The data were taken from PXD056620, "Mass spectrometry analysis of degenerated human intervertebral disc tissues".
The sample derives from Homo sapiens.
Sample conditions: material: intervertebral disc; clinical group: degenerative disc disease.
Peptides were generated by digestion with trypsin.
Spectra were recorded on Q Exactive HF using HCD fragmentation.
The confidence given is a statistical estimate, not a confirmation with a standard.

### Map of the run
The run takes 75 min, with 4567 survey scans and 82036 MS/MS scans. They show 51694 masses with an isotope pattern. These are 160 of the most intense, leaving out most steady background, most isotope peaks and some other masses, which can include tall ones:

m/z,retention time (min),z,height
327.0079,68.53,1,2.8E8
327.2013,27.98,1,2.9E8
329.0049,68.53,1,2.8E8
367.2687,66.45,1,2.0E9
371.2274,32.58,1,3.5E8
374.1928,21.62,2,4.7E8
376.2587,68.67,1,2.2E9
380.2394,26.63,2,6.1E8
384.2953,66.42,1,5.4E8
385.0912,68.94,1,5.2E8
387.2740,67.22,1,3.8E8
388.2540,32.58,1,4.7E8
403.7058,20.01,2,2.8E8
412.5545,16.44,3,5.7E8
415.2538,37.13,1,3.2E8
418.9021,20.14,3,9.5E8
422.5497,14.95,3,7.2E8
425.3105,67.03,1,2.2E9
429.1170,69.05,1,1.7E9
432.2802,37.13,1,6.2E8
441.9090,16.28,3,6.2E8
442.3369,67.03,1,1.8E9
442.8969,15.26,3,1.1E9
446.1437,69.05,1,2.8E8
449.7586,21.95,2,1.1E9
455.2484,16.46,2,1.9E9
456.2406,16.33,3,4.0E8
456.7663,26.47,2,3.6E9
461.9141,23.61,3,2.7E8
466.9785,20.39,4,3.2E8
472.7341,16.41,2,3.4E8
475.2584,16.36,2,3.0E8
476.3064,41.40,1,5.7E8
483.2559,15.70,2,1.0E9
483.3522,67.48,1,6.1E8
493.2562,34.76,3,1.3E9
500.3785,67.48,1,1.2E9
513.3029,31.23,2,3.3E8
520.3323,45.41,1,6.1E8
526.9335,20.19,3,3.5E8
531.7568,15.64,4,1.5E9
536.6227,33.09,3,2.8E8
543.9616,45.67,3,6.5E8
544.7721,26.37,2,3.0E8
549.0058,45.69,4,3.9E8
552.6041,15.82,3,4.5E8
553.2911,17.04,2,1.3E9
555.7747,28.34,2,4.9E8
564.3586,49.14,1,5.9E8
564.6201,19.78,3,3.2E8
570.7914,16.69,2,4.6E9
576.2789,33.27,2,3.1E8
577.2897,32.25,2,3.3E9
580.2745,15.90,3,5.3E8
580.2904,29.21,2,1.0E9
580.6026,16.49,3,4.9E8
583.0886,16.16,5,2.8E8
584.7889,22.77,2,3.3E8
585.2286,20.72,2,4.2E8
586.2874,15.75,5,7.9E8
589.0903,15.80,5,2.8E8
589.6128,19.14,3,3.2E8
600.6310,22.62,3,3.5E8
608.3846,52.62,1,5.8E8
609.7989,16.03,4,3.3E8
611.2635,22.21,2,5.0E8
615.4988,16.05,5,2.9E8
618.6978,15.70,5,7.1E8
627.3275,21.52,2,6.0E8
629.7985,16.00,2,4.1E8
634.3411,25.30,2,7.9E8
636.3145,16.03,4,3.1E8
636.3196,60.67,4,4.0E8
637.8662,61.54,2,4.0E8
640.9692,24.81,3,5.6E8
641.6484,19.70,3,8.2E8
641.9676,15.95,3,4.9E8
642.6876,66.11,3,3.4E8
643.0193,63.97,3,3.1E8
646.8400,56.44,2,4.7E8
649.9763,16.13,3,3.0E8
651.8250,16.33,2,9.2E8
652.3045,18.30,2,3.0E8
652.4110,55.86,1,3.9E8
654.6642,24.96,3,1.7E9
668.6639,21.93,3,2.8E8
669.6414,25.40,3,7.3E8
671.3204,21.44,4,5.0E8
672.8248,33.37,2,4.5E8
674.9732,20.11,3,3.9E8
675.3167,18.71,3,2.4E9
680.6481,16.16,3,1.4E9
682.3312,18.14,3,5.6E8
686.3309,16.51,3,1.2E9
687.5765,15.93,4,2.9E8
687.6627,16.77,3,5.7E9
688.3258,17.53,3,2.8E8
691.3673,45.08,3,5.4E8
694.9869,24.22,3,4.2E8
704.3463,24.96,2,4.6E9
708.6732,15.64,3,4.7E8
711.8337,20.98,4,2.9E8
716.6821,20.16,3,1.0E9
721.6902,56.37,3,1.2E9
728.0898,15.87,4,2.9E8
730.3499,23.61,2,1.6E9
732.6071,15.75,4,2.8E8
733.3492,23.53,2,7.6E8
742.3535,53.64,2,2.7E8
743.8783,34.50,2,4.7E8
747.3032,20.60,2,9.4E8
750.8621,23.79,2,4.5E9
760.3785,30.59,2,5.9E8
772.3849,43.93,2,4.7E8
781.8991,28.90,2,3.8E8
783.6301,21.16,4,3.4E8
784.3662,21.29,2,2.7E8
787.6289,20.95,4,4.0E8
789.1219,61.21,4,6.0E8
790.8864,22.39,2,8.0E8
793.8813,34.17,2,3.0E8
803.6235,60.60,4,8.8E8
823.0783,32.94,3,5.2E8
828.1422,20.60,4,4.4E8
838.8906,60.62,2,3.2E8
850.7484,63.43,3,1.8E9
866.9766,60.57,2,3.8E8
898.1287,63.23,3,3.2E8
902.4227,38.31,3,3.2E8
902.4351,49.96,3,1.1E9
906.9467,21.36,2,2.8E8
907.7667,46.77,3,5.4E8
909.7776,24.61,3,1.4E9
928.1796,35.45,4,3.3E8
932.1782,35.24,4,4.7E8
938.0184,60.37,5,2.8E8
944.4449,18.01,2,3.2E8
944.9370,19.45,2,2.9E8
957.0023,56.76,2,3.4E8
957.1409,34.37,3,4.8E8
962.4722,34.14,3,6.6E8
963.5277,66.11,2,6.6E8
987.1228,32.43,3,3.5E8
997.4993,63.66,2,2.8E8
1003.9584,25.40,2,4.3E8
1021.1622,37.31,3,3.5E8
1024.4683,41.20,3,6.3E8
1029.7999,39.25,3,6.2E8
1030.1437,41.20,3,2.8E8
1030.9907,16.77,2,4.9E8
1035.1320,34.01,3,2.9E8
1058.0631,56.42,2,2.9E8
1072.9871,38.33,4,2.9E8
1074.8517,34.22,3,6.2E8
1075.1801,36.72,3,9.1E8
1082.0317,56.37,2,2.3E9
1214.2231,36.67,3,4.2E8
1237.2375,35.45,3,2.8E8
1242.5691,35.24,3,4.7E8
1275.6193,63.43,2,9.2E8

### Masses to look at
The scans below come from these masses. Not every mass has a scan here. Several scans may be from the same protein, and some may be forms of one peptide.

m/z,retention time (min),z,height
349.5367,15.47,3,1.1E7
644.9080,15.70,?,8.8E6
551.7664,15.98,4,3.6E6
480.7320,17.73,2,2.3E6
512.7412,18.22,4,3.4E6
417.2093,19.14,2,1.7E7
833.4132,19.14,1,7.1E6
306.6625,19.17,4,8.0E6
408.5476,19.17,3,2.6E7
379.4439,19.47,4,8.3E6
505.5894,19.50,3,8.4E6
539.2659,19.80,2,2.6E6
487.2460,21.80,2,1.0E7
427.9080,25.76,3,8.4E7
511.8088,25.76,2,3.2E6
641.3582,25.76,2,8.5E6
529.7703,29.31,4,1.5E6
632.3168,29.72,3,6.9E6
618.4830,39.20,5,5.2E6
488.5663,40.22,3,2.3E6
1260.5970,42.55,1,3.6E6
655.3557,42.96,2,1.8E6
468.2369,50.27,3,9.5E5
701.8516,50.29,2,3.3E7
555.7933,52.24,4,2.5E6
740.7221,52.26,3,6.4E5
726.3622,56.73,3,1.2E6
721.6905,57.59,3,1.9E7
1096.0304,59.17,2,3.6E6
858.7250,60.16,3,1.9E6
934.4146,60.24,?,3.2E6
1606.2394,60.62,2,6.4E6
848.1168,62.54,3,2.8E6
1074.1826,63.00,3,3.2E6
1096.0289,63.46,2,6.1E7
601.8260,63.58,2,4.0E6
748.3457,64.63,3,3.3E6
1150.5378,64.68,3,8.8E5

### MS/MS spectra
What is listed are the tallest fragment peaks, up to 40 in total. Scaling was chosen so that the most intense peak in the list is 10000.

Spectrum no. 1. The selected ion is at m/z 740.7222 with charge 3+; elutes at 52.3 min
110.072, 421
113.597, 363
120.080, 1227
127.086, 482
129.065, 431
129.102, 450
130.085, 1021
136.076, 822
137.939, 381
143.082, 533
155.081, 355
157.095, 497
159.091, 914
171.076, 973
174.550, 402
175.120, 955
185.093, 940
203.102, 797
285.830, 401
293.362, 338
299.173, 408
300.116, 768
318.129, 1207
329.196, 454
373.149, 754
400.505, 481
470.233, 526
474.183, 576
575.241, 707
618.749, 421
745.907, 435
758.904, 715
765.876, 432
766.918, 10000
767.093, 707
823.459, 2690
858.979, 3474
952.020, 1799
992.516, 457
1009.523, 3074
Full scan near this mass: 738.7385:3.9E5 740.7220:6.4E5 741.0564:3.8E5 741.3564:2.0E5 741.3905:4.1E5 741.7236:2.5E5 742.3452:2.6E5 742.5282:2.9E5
Best match: TTDWALPSAVGERVHLNPTR (90%)
Fragment ions: 766.92 [y14(2+)] | 858.98 [y16(2+)] | 1009.52 [y18(2+)] | 823.46 [y15(2+)] | 952.02 [y17(2+)] | 318.13 [b3] | 175.12 [y1] | 185.09 [b2-18] | 159.09 [Imm-W] | 203.10 [b2] | 300.12 [b3-18] | 373.15 [DWA internal] | 575.24 [b5] | 470.23 [y4-17] | 157.10 [VG internal] | 129.10 [VG-28 internal] | 110.07 [Imm-H]

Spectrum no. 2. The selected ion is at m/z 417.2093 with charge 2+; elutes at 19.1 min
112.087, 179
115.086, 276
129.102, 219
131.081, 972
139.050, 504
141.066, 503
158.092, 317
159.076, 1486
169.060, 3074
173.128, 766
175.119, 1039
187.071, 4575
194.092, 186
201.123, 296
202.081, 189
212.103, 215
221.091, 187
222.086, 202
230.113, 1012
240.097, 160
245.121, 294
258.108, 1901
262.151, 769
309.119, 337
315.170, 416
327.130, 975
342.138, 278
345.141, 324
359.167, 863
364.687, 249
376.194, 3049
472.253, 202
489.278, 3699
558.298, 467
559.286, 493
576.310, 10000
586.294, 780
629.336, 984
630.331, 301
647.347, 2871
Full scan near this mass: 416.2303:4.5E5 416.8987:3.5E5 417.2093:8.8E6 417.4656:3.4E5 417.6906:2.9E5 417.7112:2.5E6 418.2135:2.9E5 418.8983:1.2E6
Best match: (fo)-SAASLNSR (90%)
Fragment ions: 576.31 [y5] | 187.07 [b2] | 489.28 [y4] | 169.06 [b2-18] | 376.19 [y3] | 647.35 [y6] | 258.11 [b3] | 159.08 [a2] | 175.12 [y1] | 230.11 [a3] | 629.34 [y6-18] | 327.13 [b4-18] | 359.17 [y3-17] | 262.15 [y2] | 173.13 [SL-28 internal] | 559.29 [y5-17] | 558.30 [y5-18] | 315.17 [y6-18(2+)] | 345.14 [b4] | 158.09 [y1-17] | 201.12 [SL internal] | 245.12 [y2-17] | 472.25 [y4-17] | 202.08 [NS internal] | 112.09 [Imm-R-17] | 240.10 [b3-18]

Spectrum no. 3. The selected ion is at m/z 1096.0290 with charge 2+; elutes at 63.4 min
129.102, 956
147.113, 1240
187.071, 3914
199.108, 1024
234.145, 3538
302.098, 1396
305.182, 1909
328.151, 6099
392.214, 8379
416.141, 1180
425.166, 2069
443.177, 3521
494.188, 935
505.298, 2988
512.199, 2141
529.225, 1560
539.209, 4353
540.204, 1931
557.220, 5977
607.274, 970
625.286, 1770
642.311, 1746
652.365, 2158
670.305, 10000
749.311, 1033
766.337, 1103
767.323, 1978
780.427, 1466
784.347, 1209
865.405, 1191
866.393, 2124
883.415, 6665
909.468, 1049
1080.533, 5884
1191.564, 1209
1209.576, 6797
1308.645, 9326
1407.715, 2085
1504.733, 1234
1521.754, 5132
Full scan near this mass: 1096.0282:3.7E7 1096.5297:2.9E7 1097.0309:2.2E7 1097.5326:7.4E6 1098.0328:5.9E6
Best match: no peptide assigned

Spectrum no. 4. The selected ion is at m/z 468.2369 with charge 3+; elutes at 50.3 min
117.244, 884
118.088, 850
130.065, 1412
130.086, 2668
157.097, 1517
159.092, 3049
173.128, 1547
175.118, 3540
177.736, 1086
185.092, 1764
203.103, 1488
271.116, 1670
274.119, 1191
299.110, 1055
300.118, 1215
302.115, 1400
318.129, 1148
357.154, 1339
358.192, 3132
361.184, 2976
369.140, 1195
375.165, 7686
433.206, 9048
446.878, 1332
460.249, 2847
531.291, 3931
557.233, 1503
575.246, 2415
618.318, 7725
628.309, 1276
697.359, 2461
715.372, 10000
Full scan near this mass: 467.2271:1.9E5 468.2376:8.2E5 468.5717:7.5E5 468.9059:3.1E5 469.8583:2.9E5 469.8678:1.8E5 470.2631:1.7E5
Relative to scan 1, the neutral mass is about 817.46 Da lighter. Shared peaks include scan 1's b2, b3, b5 and y1. Shifted by that mass, divided by the ion's charge: that scan's y14(2+) to 358.19 (y7(2+) here).
Best match: TTDWALPSAVGER (99%)
Fragment ions: 715.37 [y7] | 618.32 [y6] | 531.29 [y5] | 175.12 [y1] | 358.19 [y7(2+)] | 159.09 [Imm-W] | 361.18 [y3] | 460.25 [y4] | 697.36 [y7-18] | 575.25 [b5] | 185.09 [b2-18] | 157.10 [VG internal] | 557.23 [b5-18] | 203.10 [b2] | 302.12 [DW internal] | 300.12 [b3-18] | 274.12 [DW-28 internal] | 318.13 [b3]

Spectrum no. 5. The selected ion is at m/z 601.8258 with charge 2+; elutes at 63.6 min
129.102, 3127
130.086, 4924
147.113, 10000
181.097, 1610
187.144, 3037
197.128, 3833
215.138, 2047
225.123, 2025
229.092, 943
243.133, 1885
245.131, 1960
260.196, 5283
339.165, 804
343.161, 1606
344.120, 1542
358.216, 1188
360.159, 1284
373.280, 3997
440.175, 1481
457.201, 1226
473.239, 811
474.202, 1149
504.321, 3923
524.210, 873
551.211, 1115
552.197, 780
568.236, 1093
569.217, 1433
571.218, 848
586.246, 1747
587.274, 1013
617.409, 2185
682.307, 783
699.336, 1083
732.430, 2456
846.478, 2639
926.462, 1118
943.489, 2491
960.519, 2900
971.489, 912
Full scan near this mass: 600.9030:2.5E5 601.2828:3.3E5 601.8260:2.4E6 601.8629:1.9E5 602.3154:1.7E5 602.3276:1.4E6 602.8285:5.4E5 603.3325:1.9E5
Best match: (fo)-TLNNDIMLIK (90%)
Fragment ions: 147.11 [y1] | 260.20 [y2] | 130.09 [y1-17] | 373.28 [y3] | 504.32 [y4] | 129.10 [y1-18] | 960.52 [y8] | 846.48 [y7] | 943.49 [y8-17] | 732.43 [y6] | 617.41 [y5] | 215.14 [a2] | 225.12 [b2-18] | 245.13 [IM internal] | 243.13 [b2] | 586.25 [b5] | 343.16 [NDI internal] | 344.12 [NND internal] | 569.22 [b5-17] | 360.16 [DIM internal] | 457.20 [LNND internal] | 358.22 [IML internal] | 474.20 [NDIM internal] | 568.24 [b5-18] | 699.34 [b6] | 229.09 [NN internal] | 473.24 [DIML internal] | 339.17 [b3-18] | 682.31 [b6-17]

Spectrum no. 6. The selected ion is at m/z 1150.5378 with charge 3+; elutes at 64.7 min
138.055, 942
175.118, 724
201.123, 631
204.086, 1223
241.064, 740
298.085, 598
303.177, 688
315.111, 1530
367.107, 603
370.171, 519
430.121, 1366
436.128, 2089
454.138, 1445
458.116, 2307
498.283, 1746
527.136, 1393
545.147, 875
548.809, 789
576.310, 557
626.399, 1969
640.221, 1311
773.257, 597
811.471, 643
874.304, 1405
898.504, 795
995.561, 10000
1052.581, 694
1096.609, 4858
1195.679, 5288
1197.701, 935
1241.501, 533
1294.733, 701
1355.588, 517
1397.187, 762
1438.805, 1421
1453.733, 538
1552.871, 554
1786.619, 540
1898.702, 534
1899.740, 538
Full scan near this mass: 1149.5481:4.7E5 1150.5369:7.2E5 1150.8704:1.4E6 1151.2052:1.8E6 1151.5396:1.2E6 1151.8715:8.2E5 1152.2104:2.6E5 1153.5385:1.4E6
Best match: C(pyrocam)PGC(cam)SLDTC(cam)EC(cam)PDHILLGSVVTPSGQPLLGAR (75%); alternatively none of these (25%)
Fragment ions: 995.56 [y10] | 1195.68 [y12] | 1096.61 [y11] | 458.12 [b4] | 626.40 [y6] | 498.28 [y10(2+)] | 315.11 [PGC(cam) internal] | 1438.81 [y15] | 874.30 [b8] | 527.14 [b5-18] | 430.12 [a4] | 640.22 [b6-18] | 545.15 [b5] | 898.50 [y9] | 548.81 [y11(2+)] | 241.06 [b2] | 175.12 [y1] | 1294.73 [y13] | 303.18 [y3] | 811.47 [y8] | 201.12 [SL internal] | 298.09 [b3] | 773.26 [b7] | 576.31 [PDHIL internal] | 1898.70 [b16] | 370.17 [PSGQ internal]

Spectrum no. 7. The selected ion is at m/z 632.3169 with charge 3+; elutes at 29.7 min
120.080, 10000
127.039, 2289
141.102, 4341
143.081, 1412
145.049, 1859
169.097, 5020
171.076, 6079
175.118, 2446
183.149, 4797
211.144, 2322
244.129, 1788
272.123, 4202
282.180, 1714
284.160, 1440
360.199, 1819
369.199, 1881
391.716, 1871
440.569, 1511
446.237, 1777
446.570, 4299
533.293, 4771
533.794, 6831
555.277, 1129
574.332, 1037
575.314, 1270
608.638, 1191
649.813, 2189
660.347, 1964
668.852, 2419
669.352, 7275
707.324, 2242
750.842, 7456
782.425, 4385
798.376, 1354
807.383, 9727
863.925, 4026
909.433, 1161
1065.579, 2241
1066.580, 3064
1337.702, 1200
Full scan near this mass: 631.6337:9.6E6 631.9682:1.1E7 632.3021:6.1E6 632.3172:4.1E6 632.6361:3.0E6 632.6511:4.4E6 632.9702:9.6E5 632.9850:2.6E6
Best match: APILSDSSC(cam)KSAYPGQIT (50%); alternatively none of these (50%)
Fragment ions: 807.38 [y15(2+)] | 750.84 [y14(2+)] | 169.10 [b2] | 141.10 [a2] | 863.93 [y16(2+)] | 707.32 [y13(2+)] | 649.81 [y12(2+)] | 660.35 [y6-18] | 282.18 [b3] | 798.38 [y15-18(2+)] | 608.64 [y17(3+)]

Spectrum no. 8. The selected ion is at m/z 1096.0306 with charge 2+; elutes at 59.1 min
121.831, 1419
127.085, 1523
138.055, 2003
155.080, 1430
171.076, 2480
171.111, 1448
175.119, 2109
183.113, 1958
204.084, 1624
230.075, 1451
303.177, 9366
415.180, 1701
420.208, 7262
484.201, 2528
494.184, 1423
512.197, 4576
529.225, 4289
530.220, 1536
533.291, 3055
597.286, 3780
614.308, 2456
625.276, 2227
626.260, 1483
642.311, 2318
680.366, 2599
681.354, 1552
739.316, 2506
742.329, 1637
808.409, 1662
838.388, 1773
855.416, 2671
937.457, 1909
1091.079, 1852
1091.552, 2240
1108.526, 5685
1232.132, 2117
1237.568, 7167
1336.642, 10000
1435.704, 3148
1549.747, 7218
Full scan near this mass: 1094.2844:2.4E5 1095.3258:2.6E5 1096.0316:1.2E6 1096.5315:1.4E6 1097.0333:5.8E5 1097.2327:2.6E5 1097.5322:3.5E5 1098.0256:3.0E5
Best match: LGEDNINVVEGNEQFISAS(fo)K (45%); alternatively LGEDNINVVEGNEQFIS(fo)ASK (45%)
Localization is not certain.
Fragment ions (top candidate): 1336.64 [y12] | 420.21 [y4] | 1549.75 [y14] | 1237.57 [y11] | 1108.53 [y10] | 512.20 [b5-17] | 529.23 [b5] | 1435.70 [y13] | 533.29 [y5] | 855.42 [b8] | 680.37 [y6] | 739.32 [b7-17] | 642.31 [b6] | 625.28 [b6-17] | 937.46 [y8] | 838.39 [b8-17] | 415.18 [b4] | 808.41 [y7] | 230.08 [DN internal] | 171.11 [b2]

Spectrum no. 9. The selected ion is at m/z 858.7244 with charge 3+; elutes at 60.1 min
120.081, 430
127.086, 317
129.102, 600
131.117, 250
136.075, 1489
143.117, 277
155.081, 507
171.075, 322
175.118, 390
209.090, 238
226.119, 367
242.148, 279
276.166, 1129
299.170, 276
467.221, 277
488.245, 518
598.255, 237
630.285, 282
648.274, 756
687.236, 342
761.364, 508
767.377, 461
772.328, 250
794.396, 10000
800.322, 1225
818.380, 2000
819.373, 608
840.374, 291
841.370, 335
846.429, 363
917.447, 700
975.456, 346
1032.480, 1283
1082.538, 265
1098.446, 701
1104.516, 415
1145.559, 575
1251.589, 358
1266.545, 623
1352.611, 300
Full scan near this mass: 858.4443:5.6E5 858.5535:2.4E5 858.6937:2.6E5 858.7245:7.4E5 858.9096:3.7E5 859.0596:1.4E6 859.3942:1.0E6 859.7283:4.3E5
Best match: LPEDC(cam)GQPGSGPAYLDVGLC(cam)PDTR (99%)
Fragment ions: 818.38 [y7] | 136.08 [Imm-Y] | 1032.48 [y9] | 800.32 [b7] | 276.17 [y2] | 648.27 [y5] | 1098.45 [b11] | 917.45 [y8] | 1266.55 [b13] | 1145.56 [y10] | 488.25 [y4] | 761.36 [y6] | 155.08 [PG internal] | 767.38 [y14(2+)] | 175.12 [y1] | 226.12 [QP internal] | 687.24 [PEDC(cam)GQ internal] | 127.09 [PG-28 internal] | 467.22 [PGSGPA internal] | 772.33 [a7]

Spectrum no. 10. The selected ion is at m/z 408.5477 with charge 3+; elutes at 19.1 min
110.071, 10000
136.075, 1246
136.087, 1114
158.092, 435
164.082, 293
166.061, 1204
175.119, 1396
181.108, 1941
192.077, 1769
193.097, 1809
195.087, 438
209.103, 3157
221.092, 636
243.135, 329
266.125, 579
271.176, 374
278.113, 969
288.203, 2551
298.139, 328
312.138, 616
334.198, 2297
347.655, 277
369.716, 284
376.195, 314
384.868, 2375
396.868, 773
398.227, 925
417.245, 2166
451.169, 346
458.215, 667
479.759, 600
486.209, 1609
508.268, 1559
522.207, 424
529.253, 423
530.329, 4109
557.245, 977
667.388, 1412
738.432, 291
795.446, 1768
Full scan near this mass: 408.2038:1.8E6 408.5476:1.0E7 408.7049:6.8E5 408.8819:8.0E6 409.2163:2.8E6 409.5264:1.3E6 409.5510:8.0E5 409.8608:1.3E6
Best match: AHGYGAHLELR (99%)
Fragment ions: 110.07 [Imm-H] | 530.33 [y4] | 209.10 [b2] | 288.20 [y2] | 384.87 [y10(3+)] | 334.20 [y5(2+)] | 417.25 [y3] | 181.11 [a2] | 193.10 [GY-28 internal] | 795.45 [y7] | 486.21 [b5] | 508.27 [y9(2+)] | 667.39 [y5] | 175.12 [y1] | 136.08 [Imm-Y] | 557.25 [b6] | 278.11 [GYG internal] | 398.23 [y7(2+)] | 458.22 [a5] | 221.09 [GY internal] | 479.76 [y8(2+)] | 266.13 [b3] | 195.09 [HG internal] | 158.09 [y1-17] | 529.25 [a6] | 271.18 [y2-17] | 243.14 [LE internal] | 738.43 [y6] | 369.72 [y6(2+)] | 347.66 [b7(2+)]

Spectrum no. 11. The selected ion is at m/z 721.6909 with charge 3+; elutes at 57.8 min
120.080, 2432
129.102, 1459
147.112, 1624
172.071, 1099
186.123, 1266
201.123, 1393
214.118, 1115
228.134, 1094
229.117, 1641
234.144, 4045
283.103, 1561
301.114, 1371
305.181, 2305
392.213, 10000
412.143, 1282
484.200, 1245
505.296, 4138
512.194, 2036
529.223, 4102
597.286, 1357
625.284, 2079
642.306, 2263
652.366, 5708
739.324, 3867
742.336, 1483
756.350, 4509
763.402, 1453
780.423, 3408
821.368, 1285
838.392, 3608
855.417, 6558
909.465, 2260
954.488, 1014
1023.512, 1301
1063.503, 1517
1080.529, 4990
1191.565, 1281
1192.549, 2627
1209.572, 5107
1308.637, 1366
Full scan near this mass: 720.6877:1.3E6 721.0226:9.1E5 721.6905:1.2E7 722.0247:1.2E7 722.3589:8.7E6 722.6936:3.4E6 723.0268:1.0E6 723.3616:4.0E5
Best match: LGEDNINVVEGNEQFISASK (99%)
Fragment ions: 392.21 [y4] | 855.42 [b8] | 652.37 [y6] | 1209.57 [y11] | 1080.53 [y10] | 756.35 [b7] | 505.30 [y5] | 529.22 [b5] | 234.14 [y2] | 739.32 [b7-17] | 838.39 [b8-17] | 780.42 [y7] | 1192.55 [y11-17] | 120.08 [Imm-F] | 305.18 [y3] | 642.31 [b6] | 909.47 [y8] | 625.28 [b6-17] | 512.19 [b5-17] | 229.12 [VE internal] | 147.11 [y1] | 283.10 [EGN-18 internal] | 1063.50 [y10-17] | 129.10 [y1-18] | 763.40 [y7-17] | 201.12 [IS internal] | 301.11 [EGN internal] | 1308.64 [y12] | 1023.51 [y9] | 1191.57 [y11-18] | 186.12 [NV-28 internal] | 214.12 [NV internal] | 172.07 [GN internal] | 228.13 [NI internal] | 954.49 [b9]

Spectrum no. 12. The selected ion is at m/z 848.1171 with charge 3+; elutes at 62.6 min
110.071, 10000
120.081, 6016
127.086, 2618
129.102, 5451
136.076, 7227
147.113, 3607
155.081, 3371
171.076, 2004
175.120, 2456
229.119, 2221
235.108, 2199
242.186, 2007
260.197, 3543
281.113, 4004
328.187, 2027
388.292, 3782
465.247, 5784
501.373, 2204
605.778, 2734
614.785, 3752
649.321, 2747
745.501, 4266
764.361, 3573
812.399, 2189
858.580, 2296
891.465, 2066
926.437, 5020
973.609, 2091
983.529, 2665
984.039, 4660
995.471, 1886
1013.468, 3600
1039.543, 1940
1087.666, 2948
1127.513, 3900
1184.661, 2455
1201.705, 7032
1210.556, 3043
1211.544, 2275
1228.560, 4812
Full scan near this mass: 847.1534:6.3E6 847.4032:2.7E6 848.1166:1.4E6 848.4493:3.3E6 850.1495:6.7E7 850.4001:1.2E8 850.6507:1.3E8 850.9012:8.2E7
Best match: (fo)-SIVHPSYNSNTLNNDIMLIKLK (80%); alternatively S(fo)IVHPSYNSNTLNNDIMLIKLK (5%); alternatively none of these (15%)
Localization is not certain.
Fragment ions (top candidate): 110.07 [Imm-H] | 136.08 [Imm-Y] | 1201.71 [y10] | 465.25 [b4] | 129.10 [y1-18] | 926.44 [b8] | 1228.56 [b11] | 745.50 [y6] | 1127.51 [b10] | 388.29 [y3] | 614.79 [b11(2+)] | 147.11 [y1] | 1013.47 [b9] | 260.20 [y2] | 1210.56 [b11-18] | 1087.67 [y9] | 605.78 [b11-18(2+)] | 1184.66 [y10-17] | 858.58 [y7] | 1211.54 [b11-17] | 229.12 [b2] | 501.37 [y4] | 812.40 [b7] | 973.61 [y8] | 328.19 [b3] | 242.19 [y2-18] | 1039.54 [y18(2+)]

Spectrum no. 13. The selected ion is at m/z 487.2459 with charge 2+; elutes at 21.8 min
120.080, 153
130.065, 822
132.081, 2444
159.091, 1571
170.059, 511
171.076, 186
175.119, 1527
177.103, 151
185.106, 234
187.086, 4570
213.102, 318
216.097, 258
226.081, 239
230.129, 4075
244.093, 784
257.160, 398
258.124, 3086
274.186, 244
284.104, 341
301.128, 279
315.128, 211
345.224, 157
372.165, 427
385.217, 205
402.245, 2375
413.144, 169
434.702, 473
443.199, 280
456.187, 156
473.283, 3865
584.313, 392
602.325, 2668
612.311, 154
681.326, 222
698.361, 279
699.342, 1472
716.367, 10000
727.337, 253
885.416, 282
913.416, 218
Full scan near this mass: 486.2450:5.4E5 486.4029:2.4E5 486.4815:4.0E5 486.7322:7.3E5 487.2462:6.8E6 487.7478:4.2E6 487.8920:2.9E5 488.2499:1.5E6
Best match: AWNEAGAVR (99%)
Fragment ions: 716.37 [y7] | 230.13 [a2] | 473.28 [y5] | 258.12 [b2] | 602.33 [y6] | 402.25 [y4] | 159.09 [Imm-W] | 175.12 [y1] | 699.34 [y7-17] | 244.09 [NE internal] | 372.17 [b3] | 257.16 [y2-17] | 584.31 [y6-18] | 885.42 [y8-17] | 301.13 [WN internal] | 698.36 [y7-18] | 216.10 [NE-28 internal] | 274.19 [y2] | 226.08 [NE-18 internal] | 315.13 [NEA internal] | 385.22 [y4-17] | 345.22 [y3]

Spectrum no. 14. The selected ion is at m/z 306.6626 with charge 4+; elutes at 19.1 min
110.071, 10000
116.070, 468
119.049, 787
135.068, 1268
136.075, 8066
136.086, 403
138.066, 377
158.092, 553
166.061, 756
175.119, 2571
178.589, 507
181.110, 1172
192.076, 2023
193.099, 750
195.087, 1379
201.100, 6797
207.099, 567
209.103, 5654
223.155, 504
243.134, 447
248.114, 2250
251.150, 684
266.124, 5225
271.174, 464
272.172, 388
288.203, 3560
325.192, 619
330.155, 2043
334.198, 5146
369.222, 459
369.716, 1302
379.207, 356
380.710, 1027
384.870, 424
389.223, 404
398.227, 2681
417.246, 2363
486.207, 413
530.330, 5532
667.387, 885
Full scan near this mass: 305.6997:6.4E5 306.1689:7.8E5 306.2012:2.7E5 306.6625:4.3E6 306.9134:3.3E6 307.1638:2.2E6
Same neutral mass as scan 10, at another charge and at about the same time. Recurring here: that scan's y2, y3, y4, y5, y5(2+), y6(2+), y7(2+) and y10(3+).
Best match: AHGYGAHLELR (99%)
Fragment ions: 110.07 [Imm-H] | 136.08 [Imm-Y] | 209.10 [b2] | 530.33 [y4] | 266.12 [b3] | 334.20 [y5(2+)] | 288.20 [y2] | 398.23 [y7(2+)] | 175.12 [y1] | 417.25 [y3] | 248.11 [b3-18] | 195.09 [HG internal] | 369.72 [y6(2+)] | 181.11 [a2] | 667.39 [y5] | 251.15 [HL internal] | 325.19 [y5-18(2+)] | 158.09 [y1-17] | 223.16 [HL-28 internal] | 271.17 [y2-17] | 243.13 [LE internal] | 384.87 [y10(3+)] | 486.21 [b5] | 389.22 [y7-18(2+)] | 379.21 [GAHL internal]

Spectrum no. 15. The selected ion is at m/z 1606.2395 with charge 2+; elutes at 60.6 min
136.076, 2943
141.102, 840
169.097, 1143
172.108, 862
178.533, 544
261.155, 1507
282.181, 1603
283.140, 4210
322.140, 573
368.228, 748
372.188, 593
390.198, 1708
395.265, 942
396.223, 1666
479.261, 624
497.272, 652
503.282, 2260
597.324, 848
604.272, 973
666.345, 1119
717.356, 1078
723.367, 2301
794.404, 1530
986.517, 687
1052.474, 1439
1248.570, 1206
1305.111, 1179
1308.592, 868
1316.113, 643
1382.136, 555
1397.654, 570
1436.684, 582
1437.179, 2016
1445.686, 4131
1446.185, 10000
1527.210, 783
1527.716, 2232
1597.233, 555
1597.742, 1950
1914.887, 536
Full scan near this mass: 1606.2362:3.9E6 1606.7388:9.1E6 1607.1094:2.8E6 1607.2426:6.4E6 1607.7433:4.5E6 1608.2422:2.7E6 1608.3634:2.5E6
Best match: APILSDSSCKSAYP(ox)GQITSNMFCAGYLEGGK (80%); alternatively APILSDSSCKSAYPGQITSNM(ox)FCAGYLEGGK (10%)
Localization is not certain.
Fragment ions (top candidate): 136.08 [Imm-Y] | 723.37 [y7] | 503.28 [y5] | 1597.74 [p-18(2+) M+1] | 390.20 [y4] | 282.18 [b3] | 794.40 [y8] | 261.16 [y3] | 169.10 [b2] | 666.35 [y6] | 395.27 [b4] | 597.32 [b6] | 141.10 [a2] | 372.19 [y4-18] | 1436.68 [b14] | 322.14 [SAY internal] | 1597.23 [p-18(2+)]

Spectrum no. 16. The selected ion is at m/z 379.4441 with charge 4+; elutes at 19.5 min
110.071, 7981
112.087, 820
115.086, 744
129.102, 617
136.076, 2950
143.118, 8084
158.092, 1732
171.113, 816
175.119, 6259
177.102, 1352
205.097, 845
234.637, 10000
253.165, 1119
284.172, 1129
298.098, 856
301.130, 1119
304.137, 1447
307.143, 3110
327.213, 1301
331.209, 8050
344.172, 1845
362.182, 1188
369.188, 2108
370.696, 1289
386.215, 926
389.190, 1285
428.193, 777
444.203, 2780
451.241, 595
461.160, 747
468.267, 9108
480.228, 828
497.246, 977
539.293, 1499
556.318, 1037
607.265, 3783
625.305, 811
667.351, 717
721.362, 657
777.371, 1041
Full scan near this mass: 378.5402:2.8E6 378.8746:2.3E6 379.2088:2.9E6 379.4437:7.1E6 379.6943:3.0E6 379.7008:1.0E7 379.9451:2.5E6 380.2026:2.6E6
Best match: GLRPDQAGIYHC(cam)K (99%)
Fragment ions: 143.12 [a2] | 110.07 [Imm-H] | 607.27 [y4] | 307.14 [y2] | 136.08 [Imm-Y] | 444.20 [y3] | 369.19 [RPD internal] | 539.29 [b5] | 304.14 [y4(2+)] | 327.21 [b3] | 389.19 [y6(2+)] | 301.13 [YH internal] | 777.37 [y6] | 497.25 [RPDQ internal] | 298.10 [HC(cam) internal] | 480.23 [y8-17(2+)] | 112.09 [Imm-R-17] | 171.11 [b2] | 461.16 [YHC(cam) internal] | 667.35 [b6] | 721.36 [b7-17] | 129.10 [y1-18]

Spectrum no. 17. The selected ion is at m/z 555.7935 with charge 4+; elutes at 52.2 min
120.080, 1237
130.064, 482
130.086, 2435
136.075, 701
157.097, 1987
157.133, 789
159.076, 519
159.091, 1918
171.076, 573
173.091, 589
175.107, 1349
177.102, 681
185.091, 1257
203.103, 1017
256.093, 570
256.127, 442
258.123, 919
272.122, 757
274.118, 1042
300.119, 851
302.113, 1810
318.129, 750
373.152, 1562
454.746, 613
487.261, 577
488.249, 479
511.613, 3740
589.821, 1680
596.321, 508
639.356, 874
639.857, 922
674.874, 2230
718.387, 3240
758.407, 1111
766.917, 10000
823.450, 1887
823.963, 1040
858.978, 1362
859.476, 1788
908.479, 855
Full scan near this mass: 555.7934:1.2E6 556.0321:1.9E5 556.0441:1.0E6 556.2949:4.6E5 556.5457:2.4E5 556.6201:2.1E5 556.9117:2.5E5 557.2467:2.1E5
The same neutral mass as scan 1, in a different charge state and at about the same time. Shared peaks include that scan's b2, b3, y14(2+), y15(2+) and y16(2+).
Best match: TTDWALPSAVGERVHLNPTR (99%)
Fragment ions: 766.92 [y14(2+)] | 511.61 [y14(3+)] | 718.39 [y13(2+)] | 674.87 [y12(2+)] | 157.10 [VG internal] | 159.09 [Imm-W] | 823.45 [y15(2+)] | 302.11 [DW internal] | 859.48 [y16(2+) M+1] | 589.82 [y10(2+)] | 373.15 [DWA internal] | 858.98 [y16(2+)] | 175.11 [a2] | 185.09 [b2-18] | 758.41 [y14-17(2+)] | 274.12 [DW-28 internal] | 203.10 [b2] | 639.86 [y11(2+) M+1] | 258.12 [WA internal] | 639.36 [y11(2+)] | 300.12 [b3-18] | 318.13 [b3] | 487.26 [y4] | 159.08 [SA internal] | 256.13 [PSA internal]

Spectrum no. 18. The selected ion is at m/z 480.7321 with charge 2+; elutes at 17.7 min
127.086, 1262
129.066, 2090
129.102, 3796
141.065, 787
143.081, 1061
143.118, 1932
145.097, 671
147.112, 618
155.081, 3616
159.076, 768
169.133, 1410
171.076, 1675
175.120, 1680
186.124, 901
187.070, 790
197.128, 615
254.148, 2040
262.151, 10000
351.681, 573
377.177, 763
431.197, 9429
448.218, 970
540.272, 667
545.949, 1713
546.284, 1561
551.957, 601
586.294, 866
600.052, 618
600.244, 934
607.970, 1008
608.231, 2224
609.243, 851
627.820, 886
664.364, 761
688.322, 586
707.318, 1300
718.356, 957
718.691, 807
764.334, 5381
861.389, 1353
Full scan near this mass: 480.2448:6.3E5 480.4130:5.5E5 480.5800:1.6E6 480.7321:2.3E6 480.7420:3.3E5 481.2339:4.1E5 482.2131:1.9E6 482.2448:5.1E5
Best match: VPGVC(cam)ADSR (99%)
Fragment ions: 262.15 [y2] | 431.20 [y8(2+)] | 764.33 [y7] | 155.08 [PG internal] | 254.15 [b3] | 175.12 [y1] | 169.13 [a2] | 861.39 [y8] | 707.32 [y6] | 127.09 [PG-28 internal] | 448.22 [y4] | 600.24 [PGVC(cam)AD internal] | 187.07 [AD internal] | 159.08 [AD-28 internal] | 377.18 [y3] | 197.13 [b2]

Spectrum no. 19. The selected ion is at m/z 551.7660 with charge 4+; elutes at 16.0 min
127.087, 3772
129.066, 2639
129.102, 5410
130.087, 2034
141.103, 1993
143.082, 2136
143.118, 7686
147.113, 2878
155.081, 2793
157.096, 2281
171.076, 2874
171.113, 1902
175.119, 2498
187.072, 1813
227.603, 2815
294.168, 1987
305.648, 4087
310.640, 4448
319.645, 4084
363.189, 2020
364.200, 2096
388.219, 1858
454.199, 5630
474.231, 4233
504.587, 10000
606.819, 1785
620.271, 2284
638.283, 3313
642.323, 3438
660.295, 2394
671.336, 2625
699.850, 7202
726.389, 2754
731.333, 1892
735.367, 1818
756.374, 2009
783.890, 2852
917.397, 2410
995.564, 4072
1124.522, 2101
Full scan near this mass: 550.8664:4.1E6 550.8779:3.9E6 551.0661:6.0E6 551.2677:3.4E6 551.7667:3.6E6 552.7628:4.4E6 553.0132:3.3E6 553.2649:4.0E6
Best match: RHC(cam)PSPAGDAC(cam)PGRPLEAQK (90%)
Fragment ions: 699.85 [y13(2+)] | 454.20 [b3] | 129.10 [y1-18] | 310.64 [b5-18(2+)] | 319.65 [b5(2+)] | 995.56 [y9] | 638.28 [b5] | 147.11 [y1] | 783.89 [y15(2+)] | 227.60 [b3(2+)] | 671.34 [y12(2+)] | 620.27 [b5-18] | 130.09 [y1-17] | 294.17 [b2] | 735.37 [y14(2+)]

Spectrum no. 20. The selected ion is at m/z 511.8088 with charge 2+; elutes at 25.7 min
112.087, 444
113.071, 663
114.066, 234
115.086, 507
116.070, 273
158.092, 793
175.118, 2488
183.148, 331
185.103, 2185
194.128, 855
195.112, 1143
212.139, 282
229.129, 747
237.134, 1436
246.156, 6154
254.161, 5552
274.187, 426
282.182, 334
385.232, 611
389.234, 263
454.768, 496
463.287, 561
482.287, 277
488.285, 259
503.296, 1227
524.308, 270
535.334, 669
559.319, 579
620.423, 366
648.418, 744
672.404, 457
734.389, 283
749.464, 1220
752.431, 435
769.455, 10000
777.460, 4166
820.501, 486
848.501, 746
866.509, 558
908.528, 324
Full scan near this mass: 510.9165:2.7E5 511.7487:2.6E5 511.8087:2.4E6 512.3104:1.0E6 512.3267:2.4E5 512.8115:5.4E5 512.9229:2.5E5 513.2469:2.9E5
Best match: PRPLALEAR (99%)
Fragment ions: 769.46 [y7] | 246.16 [y2] | 254.16 [b2] | 777.46 [b7] | 175.12 [y1] | 237.13 [b2-17] | 503.30 [p-17(2+)] | 749.46 [a7] | 158.09 [y1-17] | 229.13 [y2-17] | 848.50 [b8] | 648.42 [b6] | 535.33 [b5] | 385.23 [y7(2+)] | 559.32 [y5] | 463.29 [y8(2+)] | 454.77 [y8-17(2+)] | 820.50 [a8] | 672.40 [y6] | 112.09 [Imm-R-17] | 752.43 [y7-17] | 620.42 [a6] | 282.18 [PLA internal] | 908.53 [y8-17] | 524.31 [PLALE internal] | 389.23 [b7(2+)] | 488.29 [y4]

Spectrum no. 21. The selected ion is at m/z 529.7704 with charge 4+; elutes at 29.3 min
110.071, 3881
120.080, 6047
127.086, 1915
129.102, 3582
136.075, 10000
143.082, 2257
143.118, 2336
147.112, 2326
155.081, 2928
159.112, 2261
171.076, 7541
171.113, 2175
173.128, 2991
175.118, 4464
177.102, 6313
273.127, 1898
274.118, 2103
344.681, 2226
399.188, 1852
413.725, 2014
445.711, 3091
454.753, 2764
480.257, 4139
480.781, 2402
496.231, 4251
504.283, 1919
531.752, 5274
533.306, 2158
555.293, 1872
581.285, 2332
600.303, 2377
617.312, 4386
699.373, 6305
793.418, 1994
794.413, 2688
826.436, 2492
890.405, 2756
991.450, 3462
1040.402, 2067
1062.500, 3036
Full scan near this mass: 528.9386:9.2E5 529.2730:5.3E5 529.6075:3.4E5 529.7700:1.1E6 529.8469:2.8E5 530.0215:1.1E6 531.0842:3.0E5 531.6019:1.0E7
Best match: VSLRDQPGTVATSDAHGTFR as its M+1 isotope (90%)
Fragment ions: 699.37 [b6] | 120.08 [Imm-F] | 531.75 [y10(2+)] | 175.12 [y1] | 617.31 [y5] | 496.23 [y9(2+)] | 480.26 [y4] | 110.07 [Imm-H] | 991.45 [y9] | 445.71 [y8(2+)] | 1062.50 [y10] | 155.08 [PG internal] | 890.41 [y8] | 143.12 [VA-28 internal] | 581.29 [y11(2+)] | 159.11 [a2] | 344.68 [y6(2+)] | 171.11 [VA internal] | 127.09 [PG-28 internal]

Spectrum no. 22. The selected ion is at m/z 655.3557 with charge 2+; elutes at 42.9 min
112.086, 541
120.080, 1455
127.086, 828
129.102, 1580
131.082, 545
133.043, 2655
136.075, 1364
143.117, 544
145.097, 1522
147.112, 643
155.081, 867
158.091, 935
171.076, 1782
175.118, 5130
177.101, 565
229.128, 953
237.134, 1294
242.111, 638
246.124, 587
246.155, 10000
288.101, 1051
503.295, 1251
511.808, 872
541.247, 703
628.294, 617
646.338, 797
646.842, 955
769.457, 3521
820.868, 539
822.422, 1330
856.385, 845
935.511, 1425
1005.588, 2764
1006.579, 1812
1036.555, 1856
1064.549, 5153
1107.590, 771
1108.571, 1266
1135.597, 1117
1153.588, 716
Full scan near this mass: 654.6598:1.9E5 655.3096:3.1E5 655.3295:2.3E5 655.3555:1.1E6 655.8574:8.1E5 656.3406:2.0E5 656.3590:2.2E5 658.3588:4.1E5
Compared with scan 20, the neutral mass is about 287.09 Da heavier. Recurring here: that scan's y1, y2 and y7. Moved by the same mass: that scan's b2 to 541.25 (b4 here), b5 to 822.42 (b7 here), b6 to 935.51 (b8 here), b7 to 1064.55 (b9 here), b8 to 1135.60 (b10 here).
Best match: (fo)-VC(cam)PRPLALEAR (85%); alternatively none of these (15%)
Fragment ions: 246.16 [y2] | 1064.55 [b9] | 175.12 [y1] | 769.46 [y7] | 1005.59 [y9-17] | 133.04 [Imm-C(cam)] | 1036.56 [a9] | 935.51 [b8] | 822.42 [b7] | 503.30 [y9-17(2+)] | 1135.60 [b10] | 288.10 [b2] | 646.84 [p-17(2+)] | 229.13 [y2-17] | 158.09 [y1-17] | 511.81 [y9(2+)] | 1107.59 [a10] | 541.25 [b4] | 112.09 [Imm-R-17]

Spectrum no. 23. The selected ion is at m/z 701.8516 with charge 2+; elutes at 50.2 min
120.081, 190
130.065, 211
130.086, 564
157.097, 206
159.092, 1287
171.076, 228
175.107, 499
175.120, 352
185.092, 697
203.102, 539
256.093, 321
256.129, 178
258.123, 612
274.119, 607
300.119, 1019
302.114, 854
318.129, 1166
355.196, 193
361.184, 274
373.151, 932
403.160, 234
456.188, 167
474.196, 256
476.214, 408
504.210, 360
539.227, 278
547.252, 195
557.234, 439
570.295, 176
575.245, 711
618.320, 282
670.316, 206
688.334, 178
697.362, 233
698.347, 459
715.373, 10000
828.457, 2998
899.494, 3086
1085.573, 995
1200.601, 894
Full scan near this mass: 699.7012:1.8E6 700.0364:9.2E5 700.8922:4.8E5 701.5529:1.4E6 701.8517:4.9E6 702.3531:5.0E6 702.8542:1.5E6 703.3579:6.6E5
The same neutral mass as scan 4, in a different charge state and at about the same time. The peaks in common include that scan's b2, b3, b5, y1, y3, y6 and y7.
Best match: TTDWALPSAVGER (99%)
Fragment ions: 715.37 [y7] | 899.49 [y9] | 828.46 [y8] | 159.09 [Imm-W] | 318.13 [b3] | 300.12 [b3-18] | 1085.57 [y10] | 373.15 [DWA internal] | 1200.60 [y11] | 302.11 [DW internal] | 575.25 [b5] | 185.09 [b2-18] | 258.12 [WA internal] | 274.12 [DW-28 internal] | 203.10 [b2] | 175.11 [a2] | 698.35 [y7-17] | 557.23 [b5-18] | 476.21 [a4] | 504.21 [b4] | 175.12 [y1] | 618.32 [y6] | 361.18 [y3] | 474.20 [TDWA internal] | 403.16 [TDW internal] | 697.36 [y7-18] | 157.10 [VG internal] | 670.32 [b6-18] | 547.25 [a5] | 355.20 [PSAV internal] | 256.13 [PSA internal] | 688.33 [b6]

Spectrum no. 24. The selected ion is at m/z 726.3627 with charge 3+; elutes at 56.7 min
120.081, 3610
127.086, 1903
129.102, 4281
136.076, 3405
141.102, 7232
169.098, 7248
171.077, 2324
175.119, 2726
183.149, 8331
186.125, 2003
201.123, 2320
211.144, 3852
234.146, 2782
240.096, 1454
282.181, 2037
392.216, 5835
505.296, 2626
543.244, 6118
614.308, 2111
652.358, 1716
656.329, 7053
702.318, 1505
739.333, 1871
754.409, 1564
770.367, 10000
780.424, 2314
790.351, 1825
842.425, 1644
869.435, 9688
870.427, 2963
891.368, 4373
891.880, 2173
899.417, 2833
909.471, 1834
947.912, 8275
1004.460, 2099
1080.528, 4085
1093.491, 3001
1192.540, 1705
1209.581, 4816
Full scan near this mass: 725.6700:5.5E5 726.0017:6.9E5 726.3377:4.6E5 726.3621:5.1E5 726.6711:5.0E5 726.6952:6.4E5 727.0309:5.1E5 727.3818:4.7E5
Relative to scan 11, the neutral mass is about 14.02 Da heavier. The peaks in common include scan 11's y2, y4, y5, y6, y7, y8, y10 and y11. Moved by the same mass: scan 11's b5 to 543.24, b6 to 656.33, b7 to 770.37, b8 to 869.44.
Best match: LGE(me)DNINVVEGNEQFISASK (50%); alternatively LGED(me)NINVVEGNEQFISASK (35%); alternatively none of these (15%)
Localization is not certain.
Fragment ions (top candidate): 770.37 [b7] | 869.44 [b8] | 656.33 [b6] | 543.24 [b5] | 392.22 [y4] | 1209.58 [y11] | 129.10 [y1-18] | 1080.53 [y10] | 120.08 [Imm-F] | 234.15 [y2] | 505.30 [y5] | 201.12 [IS internal] | 780.42 [y7] | 909.47 [y8] | 652.36 [y6] | 1192.54 [y11-17]

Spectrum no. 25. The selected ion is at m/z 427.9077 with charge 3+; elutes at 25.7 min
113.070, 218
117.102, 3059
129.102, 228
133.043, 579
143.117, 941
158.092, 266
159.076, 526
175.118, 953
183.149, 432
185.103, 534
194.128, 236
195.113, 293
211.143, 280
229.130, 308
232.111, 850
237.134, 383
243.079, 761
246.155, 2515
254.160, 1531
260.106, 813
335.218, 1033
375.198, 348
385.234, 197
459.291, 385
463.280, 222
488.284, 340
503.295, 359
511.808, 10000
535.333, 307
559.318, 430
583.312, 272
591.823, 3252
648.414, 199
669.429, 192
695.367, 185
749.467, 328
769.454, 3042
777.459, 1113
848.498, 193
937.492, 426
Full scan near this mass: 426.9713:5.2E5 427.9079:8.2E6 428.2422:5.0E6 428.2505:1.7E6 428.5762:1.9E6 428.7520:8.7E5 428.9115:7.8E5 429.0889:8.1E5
Relative to scan 22, this peptide measures about 28.00 Da lighter. Shared peaks include scan 22's y1, y2, y7 and y9(2+). Shifted by that mass: that scan's b2 to 260.11.
Best match: VC(cam)PRPLALEAR (99%)
Fragment ions: 511.81 [y9(2+)] | 591.82 [y10(2+)] | 769.45 [y7] | 246.16 [y2] | 254.16 [PR internal] | 175.12 [y1] | 232.11 [a2] | 260.11 [b2] | 133.04 [Imm-C(cam)] | 183.15 [PL-28 internal] | 559.32 [y5] | 503.30 [y9-17(2+)] | 375.20 [y3] | 488.28 [y4] | 229.13 [y2-17] | 535.33 [PRPLA internal] | 211.14 [PL internal] | 583.31 [y10-17(2+)] | 158.09 [y1-17] | 463.28 [y8(2+)] | 648.41 [PRPLAL internal] | 385.23 [y7(2+)]

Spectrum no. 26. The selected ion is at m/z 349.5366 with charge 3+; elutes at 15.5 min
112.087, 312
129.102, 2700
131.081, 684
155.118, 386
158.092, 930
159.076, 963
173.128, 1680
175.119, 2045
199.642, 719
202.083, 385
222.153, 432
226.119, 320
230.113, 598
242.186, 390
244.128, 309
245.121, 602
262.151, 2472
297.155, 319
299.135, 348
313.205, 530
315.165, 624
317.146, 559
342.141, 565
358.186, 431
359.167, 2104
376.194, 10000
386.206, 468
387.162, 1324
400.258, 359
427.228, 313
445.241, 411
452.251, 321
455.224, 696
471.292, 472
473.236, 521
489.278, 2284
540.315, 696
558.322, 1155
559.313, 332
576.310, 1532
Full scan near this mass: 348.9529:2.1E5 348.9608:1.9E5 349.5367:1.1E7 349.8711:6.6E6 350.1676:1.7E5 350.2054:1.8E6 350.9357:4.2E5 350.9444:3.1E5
Relative to scan 2, this peptide measures about 213.18 Da heavier. The peaks in common include scan 2's y1, y2, y3, y4 and y5. Moved by the same mass: that scan's b2 to 400.26 (b4 here), b3 to 471.29 (b5 here), b4 to 558.32 (b6 here).
Best match: LKSAASLNSR (98%)
Fragment ions: 376.19 [y3] | 262.15 [y2] | 489.28 [y4] | 359.17 [y3-17] | 175.12 [y1] | 576.31 [y5] | 558.32 [b6] | 159.08 [SA internal] | 158.09 [y1-17] | 540.32 [b6-18] | 131.08 [SA-28 internal] | 315.17 [SLN internal] | 230.11 [SAA internal] | 317.15 [SAAS internal] | 471.29 [b5] | 386.21 [ASLN internal] | 358.19 [y3-18] | 242.19 [b2] | 202.08 [NS internal] | 400.26 [b4] | 297.16 [SLN-18 internal] | 112.09 [Imm-R-17]

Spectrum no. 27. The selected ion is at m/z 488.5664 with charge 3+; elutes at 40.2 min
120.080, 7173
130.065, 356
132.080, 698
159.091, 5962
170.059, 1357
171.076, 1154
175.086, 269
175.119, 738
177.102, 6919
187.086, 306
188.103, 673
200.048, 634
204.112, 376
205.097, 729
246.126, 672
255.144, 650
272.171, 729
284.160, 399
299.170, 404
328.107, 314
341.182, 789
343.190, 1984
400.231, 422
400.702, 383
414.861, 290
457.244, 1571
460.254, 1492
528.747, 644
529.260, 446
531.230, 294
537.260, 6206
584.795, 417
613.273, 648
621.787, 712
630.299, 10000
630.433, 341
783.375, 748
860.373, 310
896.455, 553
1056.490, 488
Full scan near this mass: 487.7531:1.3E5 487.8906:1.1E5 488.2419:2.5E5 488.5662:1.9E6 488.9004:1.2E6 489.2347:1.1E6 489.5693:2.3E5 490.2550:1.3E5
Best match: GFWC(cam)LN(deam)REQPR (99%)
Fragment ions: 630.30 [y9(2+)] | 120.08 [Imm-F] | 177.10 [a2] | 537.26 [y8(2+)] | 159.09 [Imm-W] | 343.19 [y5(2+)] | 457.24 [y7(2+)] | 783.38 [y6-17] | 175.12 [y1] | 205.10 [b2] | 272.17 [y2] | 621.79 [y9-17(2+)] | 255.14 [y2-17] | 528.75 [y8-17(2+)] | 896.46 [y7-17] | 1056.49 [y8-17] | 400.23 [y3] | 400.70 [y6(2+)] | 187.09 [b2-18]

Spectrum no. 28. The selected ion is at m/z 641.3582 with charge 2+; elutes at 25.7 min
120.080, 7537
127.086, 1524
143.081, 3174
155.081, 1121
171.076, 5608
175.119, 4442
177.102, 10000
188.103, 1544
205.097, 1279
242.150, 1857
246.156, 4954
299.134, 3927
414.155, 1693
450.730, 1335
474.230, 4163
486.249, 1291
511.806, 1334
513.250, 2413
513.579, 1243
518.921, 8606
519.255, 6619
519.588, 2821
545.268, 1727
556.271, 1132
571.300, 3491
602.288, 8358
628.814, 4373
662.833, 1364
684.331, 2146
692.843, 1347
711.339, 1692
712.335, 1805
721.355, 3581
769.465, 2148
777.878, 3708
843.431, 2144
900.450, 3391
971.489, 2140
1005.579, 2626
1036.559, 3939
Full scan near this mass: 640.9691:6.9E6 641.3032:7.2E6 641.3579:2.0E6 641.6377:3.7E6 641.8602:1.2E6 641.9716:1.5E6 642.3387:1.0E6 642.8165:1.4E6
Same neutral mass as scan 25, at another charge and at about the same time. Shared peaks include scan 25's y1, y2 and y9(2+).
Best match: VC(cam)PRPLALEAR (90%)
Fragment ions: 246.16 [y2] | 175.12 [y1] | 1036.56 [b9] | 1005.58 [y9-17] | 511.81 [y9(2+)]

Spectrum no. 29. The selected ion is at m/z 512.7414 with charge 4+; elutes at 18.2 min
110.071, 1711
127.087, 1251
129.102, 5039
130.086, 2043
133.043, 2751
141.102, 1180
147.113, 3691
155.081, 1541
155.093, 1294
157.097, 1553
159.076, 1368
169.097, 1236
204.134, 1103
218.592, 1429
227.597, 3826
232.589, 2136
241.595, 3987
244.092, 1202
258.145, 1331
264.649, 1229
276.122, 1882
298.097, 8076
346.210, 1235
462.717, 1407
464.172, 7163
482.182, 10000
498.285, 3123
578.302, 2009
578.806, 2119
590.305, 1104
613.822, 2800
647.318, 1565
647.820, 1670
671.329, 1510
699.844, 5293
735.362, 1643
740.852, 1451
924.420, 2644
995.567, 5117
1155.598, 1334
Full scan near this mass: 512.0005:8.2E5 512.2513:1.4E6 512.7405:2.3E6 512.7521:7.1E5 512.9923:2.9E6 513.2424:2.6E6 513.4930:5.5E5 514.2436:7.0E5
Against scan 19, this peptide measures about 156.10 Da lighter. Recurring here: scan 19's y1, y9, y12(2+), y13(2+) and y14(2+). Shifted by that mass, divided by the ion's charge: that scan's b3 to 298.10 (b2 here), b5 to 482.18 (b4 here), b5(2+) to 241.60 (b4(2+) here).
Best match: HC(cam)PSPAGDAC(cam)PGRPLEAQK (99%)
Fragment ions: 482.18 [b4] | 298.10 [b2] | 464.17 [b4-18] | 699.84 [y13(2+)] | 995.57 [y9] | 129.10 [y1-18] | 241.60 [b4(2+)] | 147.11 [y1] | 498.29 [y9(2+)] | 613.82 [y11(2+)] | 133.04 [Imm-C(cam)] | 232.59 [b4-18(2+)] | 578.81 [y10(2+) M+1] | 130.09 [y1-17] | 578.30 [y10(2+)] | 110.07 [Imm-H] | 735.36 [y14(2+)] | 155.08 [PG internal] | 671.33 [y12(2+)] | 1155.60 [y10] | 258.15 [y2-17] | 127.09 [PG-28 internal] | 169.10 [PA internal] | 346.21 [y3] | 244.09 [AGD internal] | 141.10 [PA-28 internal]

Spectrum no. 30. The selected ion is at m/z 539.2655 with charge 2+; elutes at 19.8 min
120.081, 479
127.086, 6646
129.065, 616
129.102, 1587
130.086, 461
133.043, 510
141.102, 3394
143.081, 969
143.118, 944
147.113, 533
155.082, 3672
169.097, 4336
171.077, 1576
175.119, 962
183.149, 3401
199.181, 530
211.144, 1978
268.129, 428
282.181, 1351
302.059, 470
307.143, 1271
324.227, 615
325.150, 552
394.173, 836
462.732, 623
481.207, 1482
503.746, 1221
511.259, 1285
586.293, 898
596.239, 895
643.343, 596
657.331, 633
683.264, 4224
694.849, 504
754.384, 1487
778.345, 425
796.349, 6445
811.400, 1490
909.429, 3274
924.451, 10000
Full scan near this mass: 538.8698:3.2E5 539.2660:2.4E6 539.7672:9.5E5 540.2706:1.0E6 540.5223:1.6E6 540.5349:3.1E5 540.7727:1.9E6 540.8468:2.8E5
Best match: APILSDSSC(cam)K (99%)
Fragment ions: 796.35 [y7] | 169.10 [b2] | 683.26 [y6] | 183.15 [PI-28 internal] | 141.10 [a2] | 909.43 [y8] | 211.14 [PI internal] | 129.10 [y1-18] | 481.21 [y4] | 282.18 [b3] | 307.14 [y2] | 503.75 [y9(2+)] | 596.24 [y5] | 394.17 [y3] | 324.23 [PIL internal] | 147.11 [y1] | 133.04 [Imm-C(cam)] | 130.09 [y1-17] | 778.35 [y7-18]

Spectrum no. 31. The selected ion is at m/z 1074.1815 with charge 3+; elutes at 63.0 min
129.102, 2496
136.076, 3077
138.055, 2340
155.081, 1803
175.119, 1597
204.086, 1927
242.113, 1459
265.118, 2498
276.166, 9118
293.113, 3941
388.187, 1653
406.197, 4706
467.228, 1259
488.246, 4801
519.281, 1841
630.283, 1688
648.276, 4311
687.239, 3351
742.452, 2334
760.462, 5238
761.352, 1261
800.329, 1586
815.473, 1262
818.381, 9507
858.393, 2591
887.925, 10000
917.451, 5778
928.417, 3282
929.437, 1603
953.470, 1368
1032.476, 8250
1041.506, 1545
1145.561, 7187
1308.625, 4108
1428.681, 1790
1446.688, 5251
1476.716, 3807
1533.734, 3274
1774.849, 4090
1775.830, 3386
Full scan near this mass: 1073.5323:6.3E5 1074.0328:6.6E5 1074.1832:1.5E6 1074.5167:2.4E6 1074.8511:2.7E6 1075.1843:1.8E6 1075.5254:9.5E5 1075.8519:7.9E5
Compared with scan 9, this peptide measures about 646.37 Da heavier. Recurring here: that scan's y1, y2, y4, y5, y7, y8, y9 and y10. Moved by the same mass: scan 9's b7 to 1446.69 (b12 here).
Best match: EYLIKLPEDC(cam)GQPGSGPAYLDVGLC(cam)PDTR (99%)
Fragment ions: 887.93 [y17(2+)] | 818.38 [y7] | 276.17 [y2] | 1032.48 [y9] | 1145.56 [y10] | 917.45 [y8] | 1446.69 [b12] | 760.46 [b6] | 488.25 [y4] | 406.20 [b3] | 648.28 [y5] | 1308.63 [y11] | 1774.85 [y17] | 293.11 [b2] | 1476.72 [y13] | 687.24 [PEDC(cam)GQ internal] | 1533.73 [y14] | 136.08 [Imm-Y] | 265.12 [a2] | 742.45 [b6-18] | 519.28 [b4] | 155.08 [PG internal] | 1428.68 [b12-18] | 388.19 [b3-18] | 175.12 [y1] | 242.11 [PGS internal]

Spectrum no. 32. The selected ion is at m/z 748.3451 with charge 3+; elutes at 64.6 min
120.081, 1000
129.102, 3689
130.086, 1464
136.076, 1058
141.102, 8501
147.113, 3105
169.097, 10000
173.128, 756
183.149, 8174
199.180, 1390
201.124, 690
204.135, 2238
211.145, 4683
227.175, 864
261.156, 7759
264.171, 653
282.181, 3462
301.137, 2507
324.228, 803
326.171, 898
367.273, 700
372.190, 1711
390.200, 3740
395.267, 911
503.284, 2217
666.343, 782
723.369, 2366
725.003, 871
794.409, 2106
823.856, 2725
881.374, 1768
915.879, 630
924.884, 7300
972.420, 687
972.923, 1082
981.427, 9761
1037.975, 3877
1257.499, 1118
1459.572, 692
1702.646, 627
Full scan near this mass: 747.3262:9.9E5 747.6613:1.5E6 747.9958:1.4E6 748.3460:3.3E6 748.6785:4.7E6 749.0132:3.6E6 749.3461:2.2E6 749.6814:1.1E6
Best match: APILSDSSC(cam)KSAYP(ox)GQITSNM (40%); alternatively none of these (60%)
Fragment ions: 169.10 [b2] | 981.43 [y18(2+)] | 141.10 [a2] | 183.15 [PI-28 internal] | 924.88 [y17(2+)] | 211.15 [PI internal] | 1037.98 [y19(2+)] | 282.18 [b3] | 823.86 [y15(2+)] | 881.37 [y16(2+)] | 199.18 [IL-28 internal] | 972.92 [y18-17(2+)] | 136.08 [Imm-Y] | 395.27 [b4] | 227.18 [IL internal] | 324.23 [PIL internal] | 666.34 [b7-18] | 173.13 [LS-28 internal] | 367.27 [a4] | 201.12 [LS internal] | 972.42 [y18-18(2+)] | 264.17 [b3-18] | 915.88 [y17-18(2+)]

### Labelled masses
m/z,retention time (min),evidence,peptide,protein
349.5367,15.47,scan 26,LKSAASLNSR,"PRSS1 of Bos taurus, a contaminant"
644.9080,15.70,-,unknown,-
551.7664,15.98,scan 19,RHC(cam)PSPAGDAC(cam)PGRPLEAQK,CILP2
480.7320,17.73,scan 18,VPGVC(cam)ADSR,CILP2
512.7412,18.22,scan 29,HC(cam)PSPAGDAC(cam)PGRPLEAQK,CILP2
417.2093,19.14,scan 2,(fo)-SAASLNSR,"PRSS1 of Bos taurus, a contaminant"
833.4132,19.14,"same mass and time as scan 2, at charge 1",(fo)-SAASLNSR,"PRSS1 of Bos taurus, a contaminant"
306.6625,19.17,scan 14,AHGYGAHLELR,CILP2
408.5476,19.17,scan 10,AHGYGAHLELR,CILP2
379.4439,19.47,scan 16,GLRPDQAGIYHC(cam)K,CILP2
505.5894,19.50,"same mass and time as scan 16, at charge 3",GLRPDQAGIYHC(cam)K,CILP2
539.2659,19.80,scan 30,APILSDSSC(cam)K,"PRSS1 of Bos taurus, a contaminant"
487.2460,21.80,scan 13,AWNEAGAVR,CILP2
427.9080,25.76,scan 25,VC(cam)PRPLALEAR,CILP2
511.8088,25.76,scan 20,PRPLALEAR,CILP2
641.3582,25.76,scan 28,VC(cam)PRPLALEAR,CILP2
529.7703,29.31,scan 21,VSLRDQPGTVATSDAHGTFR as its M+1 isotope,CILP2
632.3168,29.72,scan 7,APILSDSSC(cam)KSAYPGQIT (uncertain),"PRSS1 of Bos taurus, a contaminant, if the peptide is right"
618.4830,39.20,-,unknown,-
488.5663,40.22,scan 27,GFWC(cam)LN(deam)REQPR,CILP2
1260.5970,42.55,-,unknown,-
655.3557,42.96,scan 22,(fo)-VC(cam)PRPLALEAR,CILP2
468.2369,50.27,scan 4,TTDWALPSAVGER,CILP2
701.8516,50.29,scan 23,TTDWALPSAVGER,CILP2
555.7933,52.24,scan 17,TTDWALPSAVGERVHLNPTR,CILP2
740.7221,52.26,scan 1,TTDWALPSAVGERVHLNPTR,CILP2
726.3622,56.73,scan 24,LGE(me)DNINVVEGNEQFISASK (site uncertain),"PRSS1 of Bos taurus, a contaminant"
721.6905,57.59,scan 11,LGEDNINVVEGNEQFISASK,"PRSS1 of Bos taurus, a contaminant"
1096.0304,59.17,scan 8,LGEDNINVVEGNEQFISAS(fo)K (site uncertain),"PRSS1 of Bos taurus, a contaminant"
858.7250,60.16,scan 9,LPEDC(cam)GQPGSGPAYLDVGLC(cam)PDTR,CILP2
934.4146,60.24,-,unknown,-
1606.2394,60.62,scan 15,APILSDSSCKSAYP(ox)GQITSNMFCAGYLEGGK (site uncertain),"PRSS1 of Bos taurus, a contaminant"
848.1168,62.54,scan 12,(fo)-SIVHPSYNSNTLNNDIMLIKLK (site uncertain),"PRSS1 of Bos taurus, a contaminant"
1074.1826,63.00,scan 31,EYLIKLPEDC(cam)GQPGSGPAYLDVGLC(cam)PDTR,CILP2
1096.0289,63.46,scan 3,unknown,-
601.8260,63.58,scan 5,(fo)-TLNNDIMLIK,"PRSS1 of Bos taurus, a contaminant"
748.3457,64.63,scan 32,APILSDSSC(cam)KSAYP(ox)GQITSNM (only a guess),"PRSS1 of Bos taurus, a contaminant, if the peptide is right"
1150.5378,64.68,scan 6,C(pyrocam)PGC(cam)SLDTC(cam)EC(cam)PDHILLGSVVTPSGQPLLGAR (uncertain),"CILP2, if the peptide is right"

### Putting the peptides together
- Scans 1, 4, 9, 10, 13, 14, 16, 17, 18, 19, 20, 21, 22, 23, 25, 27, 28, 29 and 31: 14 peptides of Cartilage intermediate layer protein 2 (CILP2, Q8IUL8). These scans cover residues 89-130, 171-190, 228-256, 337-369 and 391-419 of its 1156 residues. Scan 6 may belong here too.
- Scans 2, 5, 8, 11, 12, 15, 24, 26 and 30: 7 peptides of Serine protease 1 (PRSS1, P00760, Bos taurus), a common contaminant. These scans cover residues 73-122 and 163-193 of its 246 residues. Scans 7 and 32 may belong here too.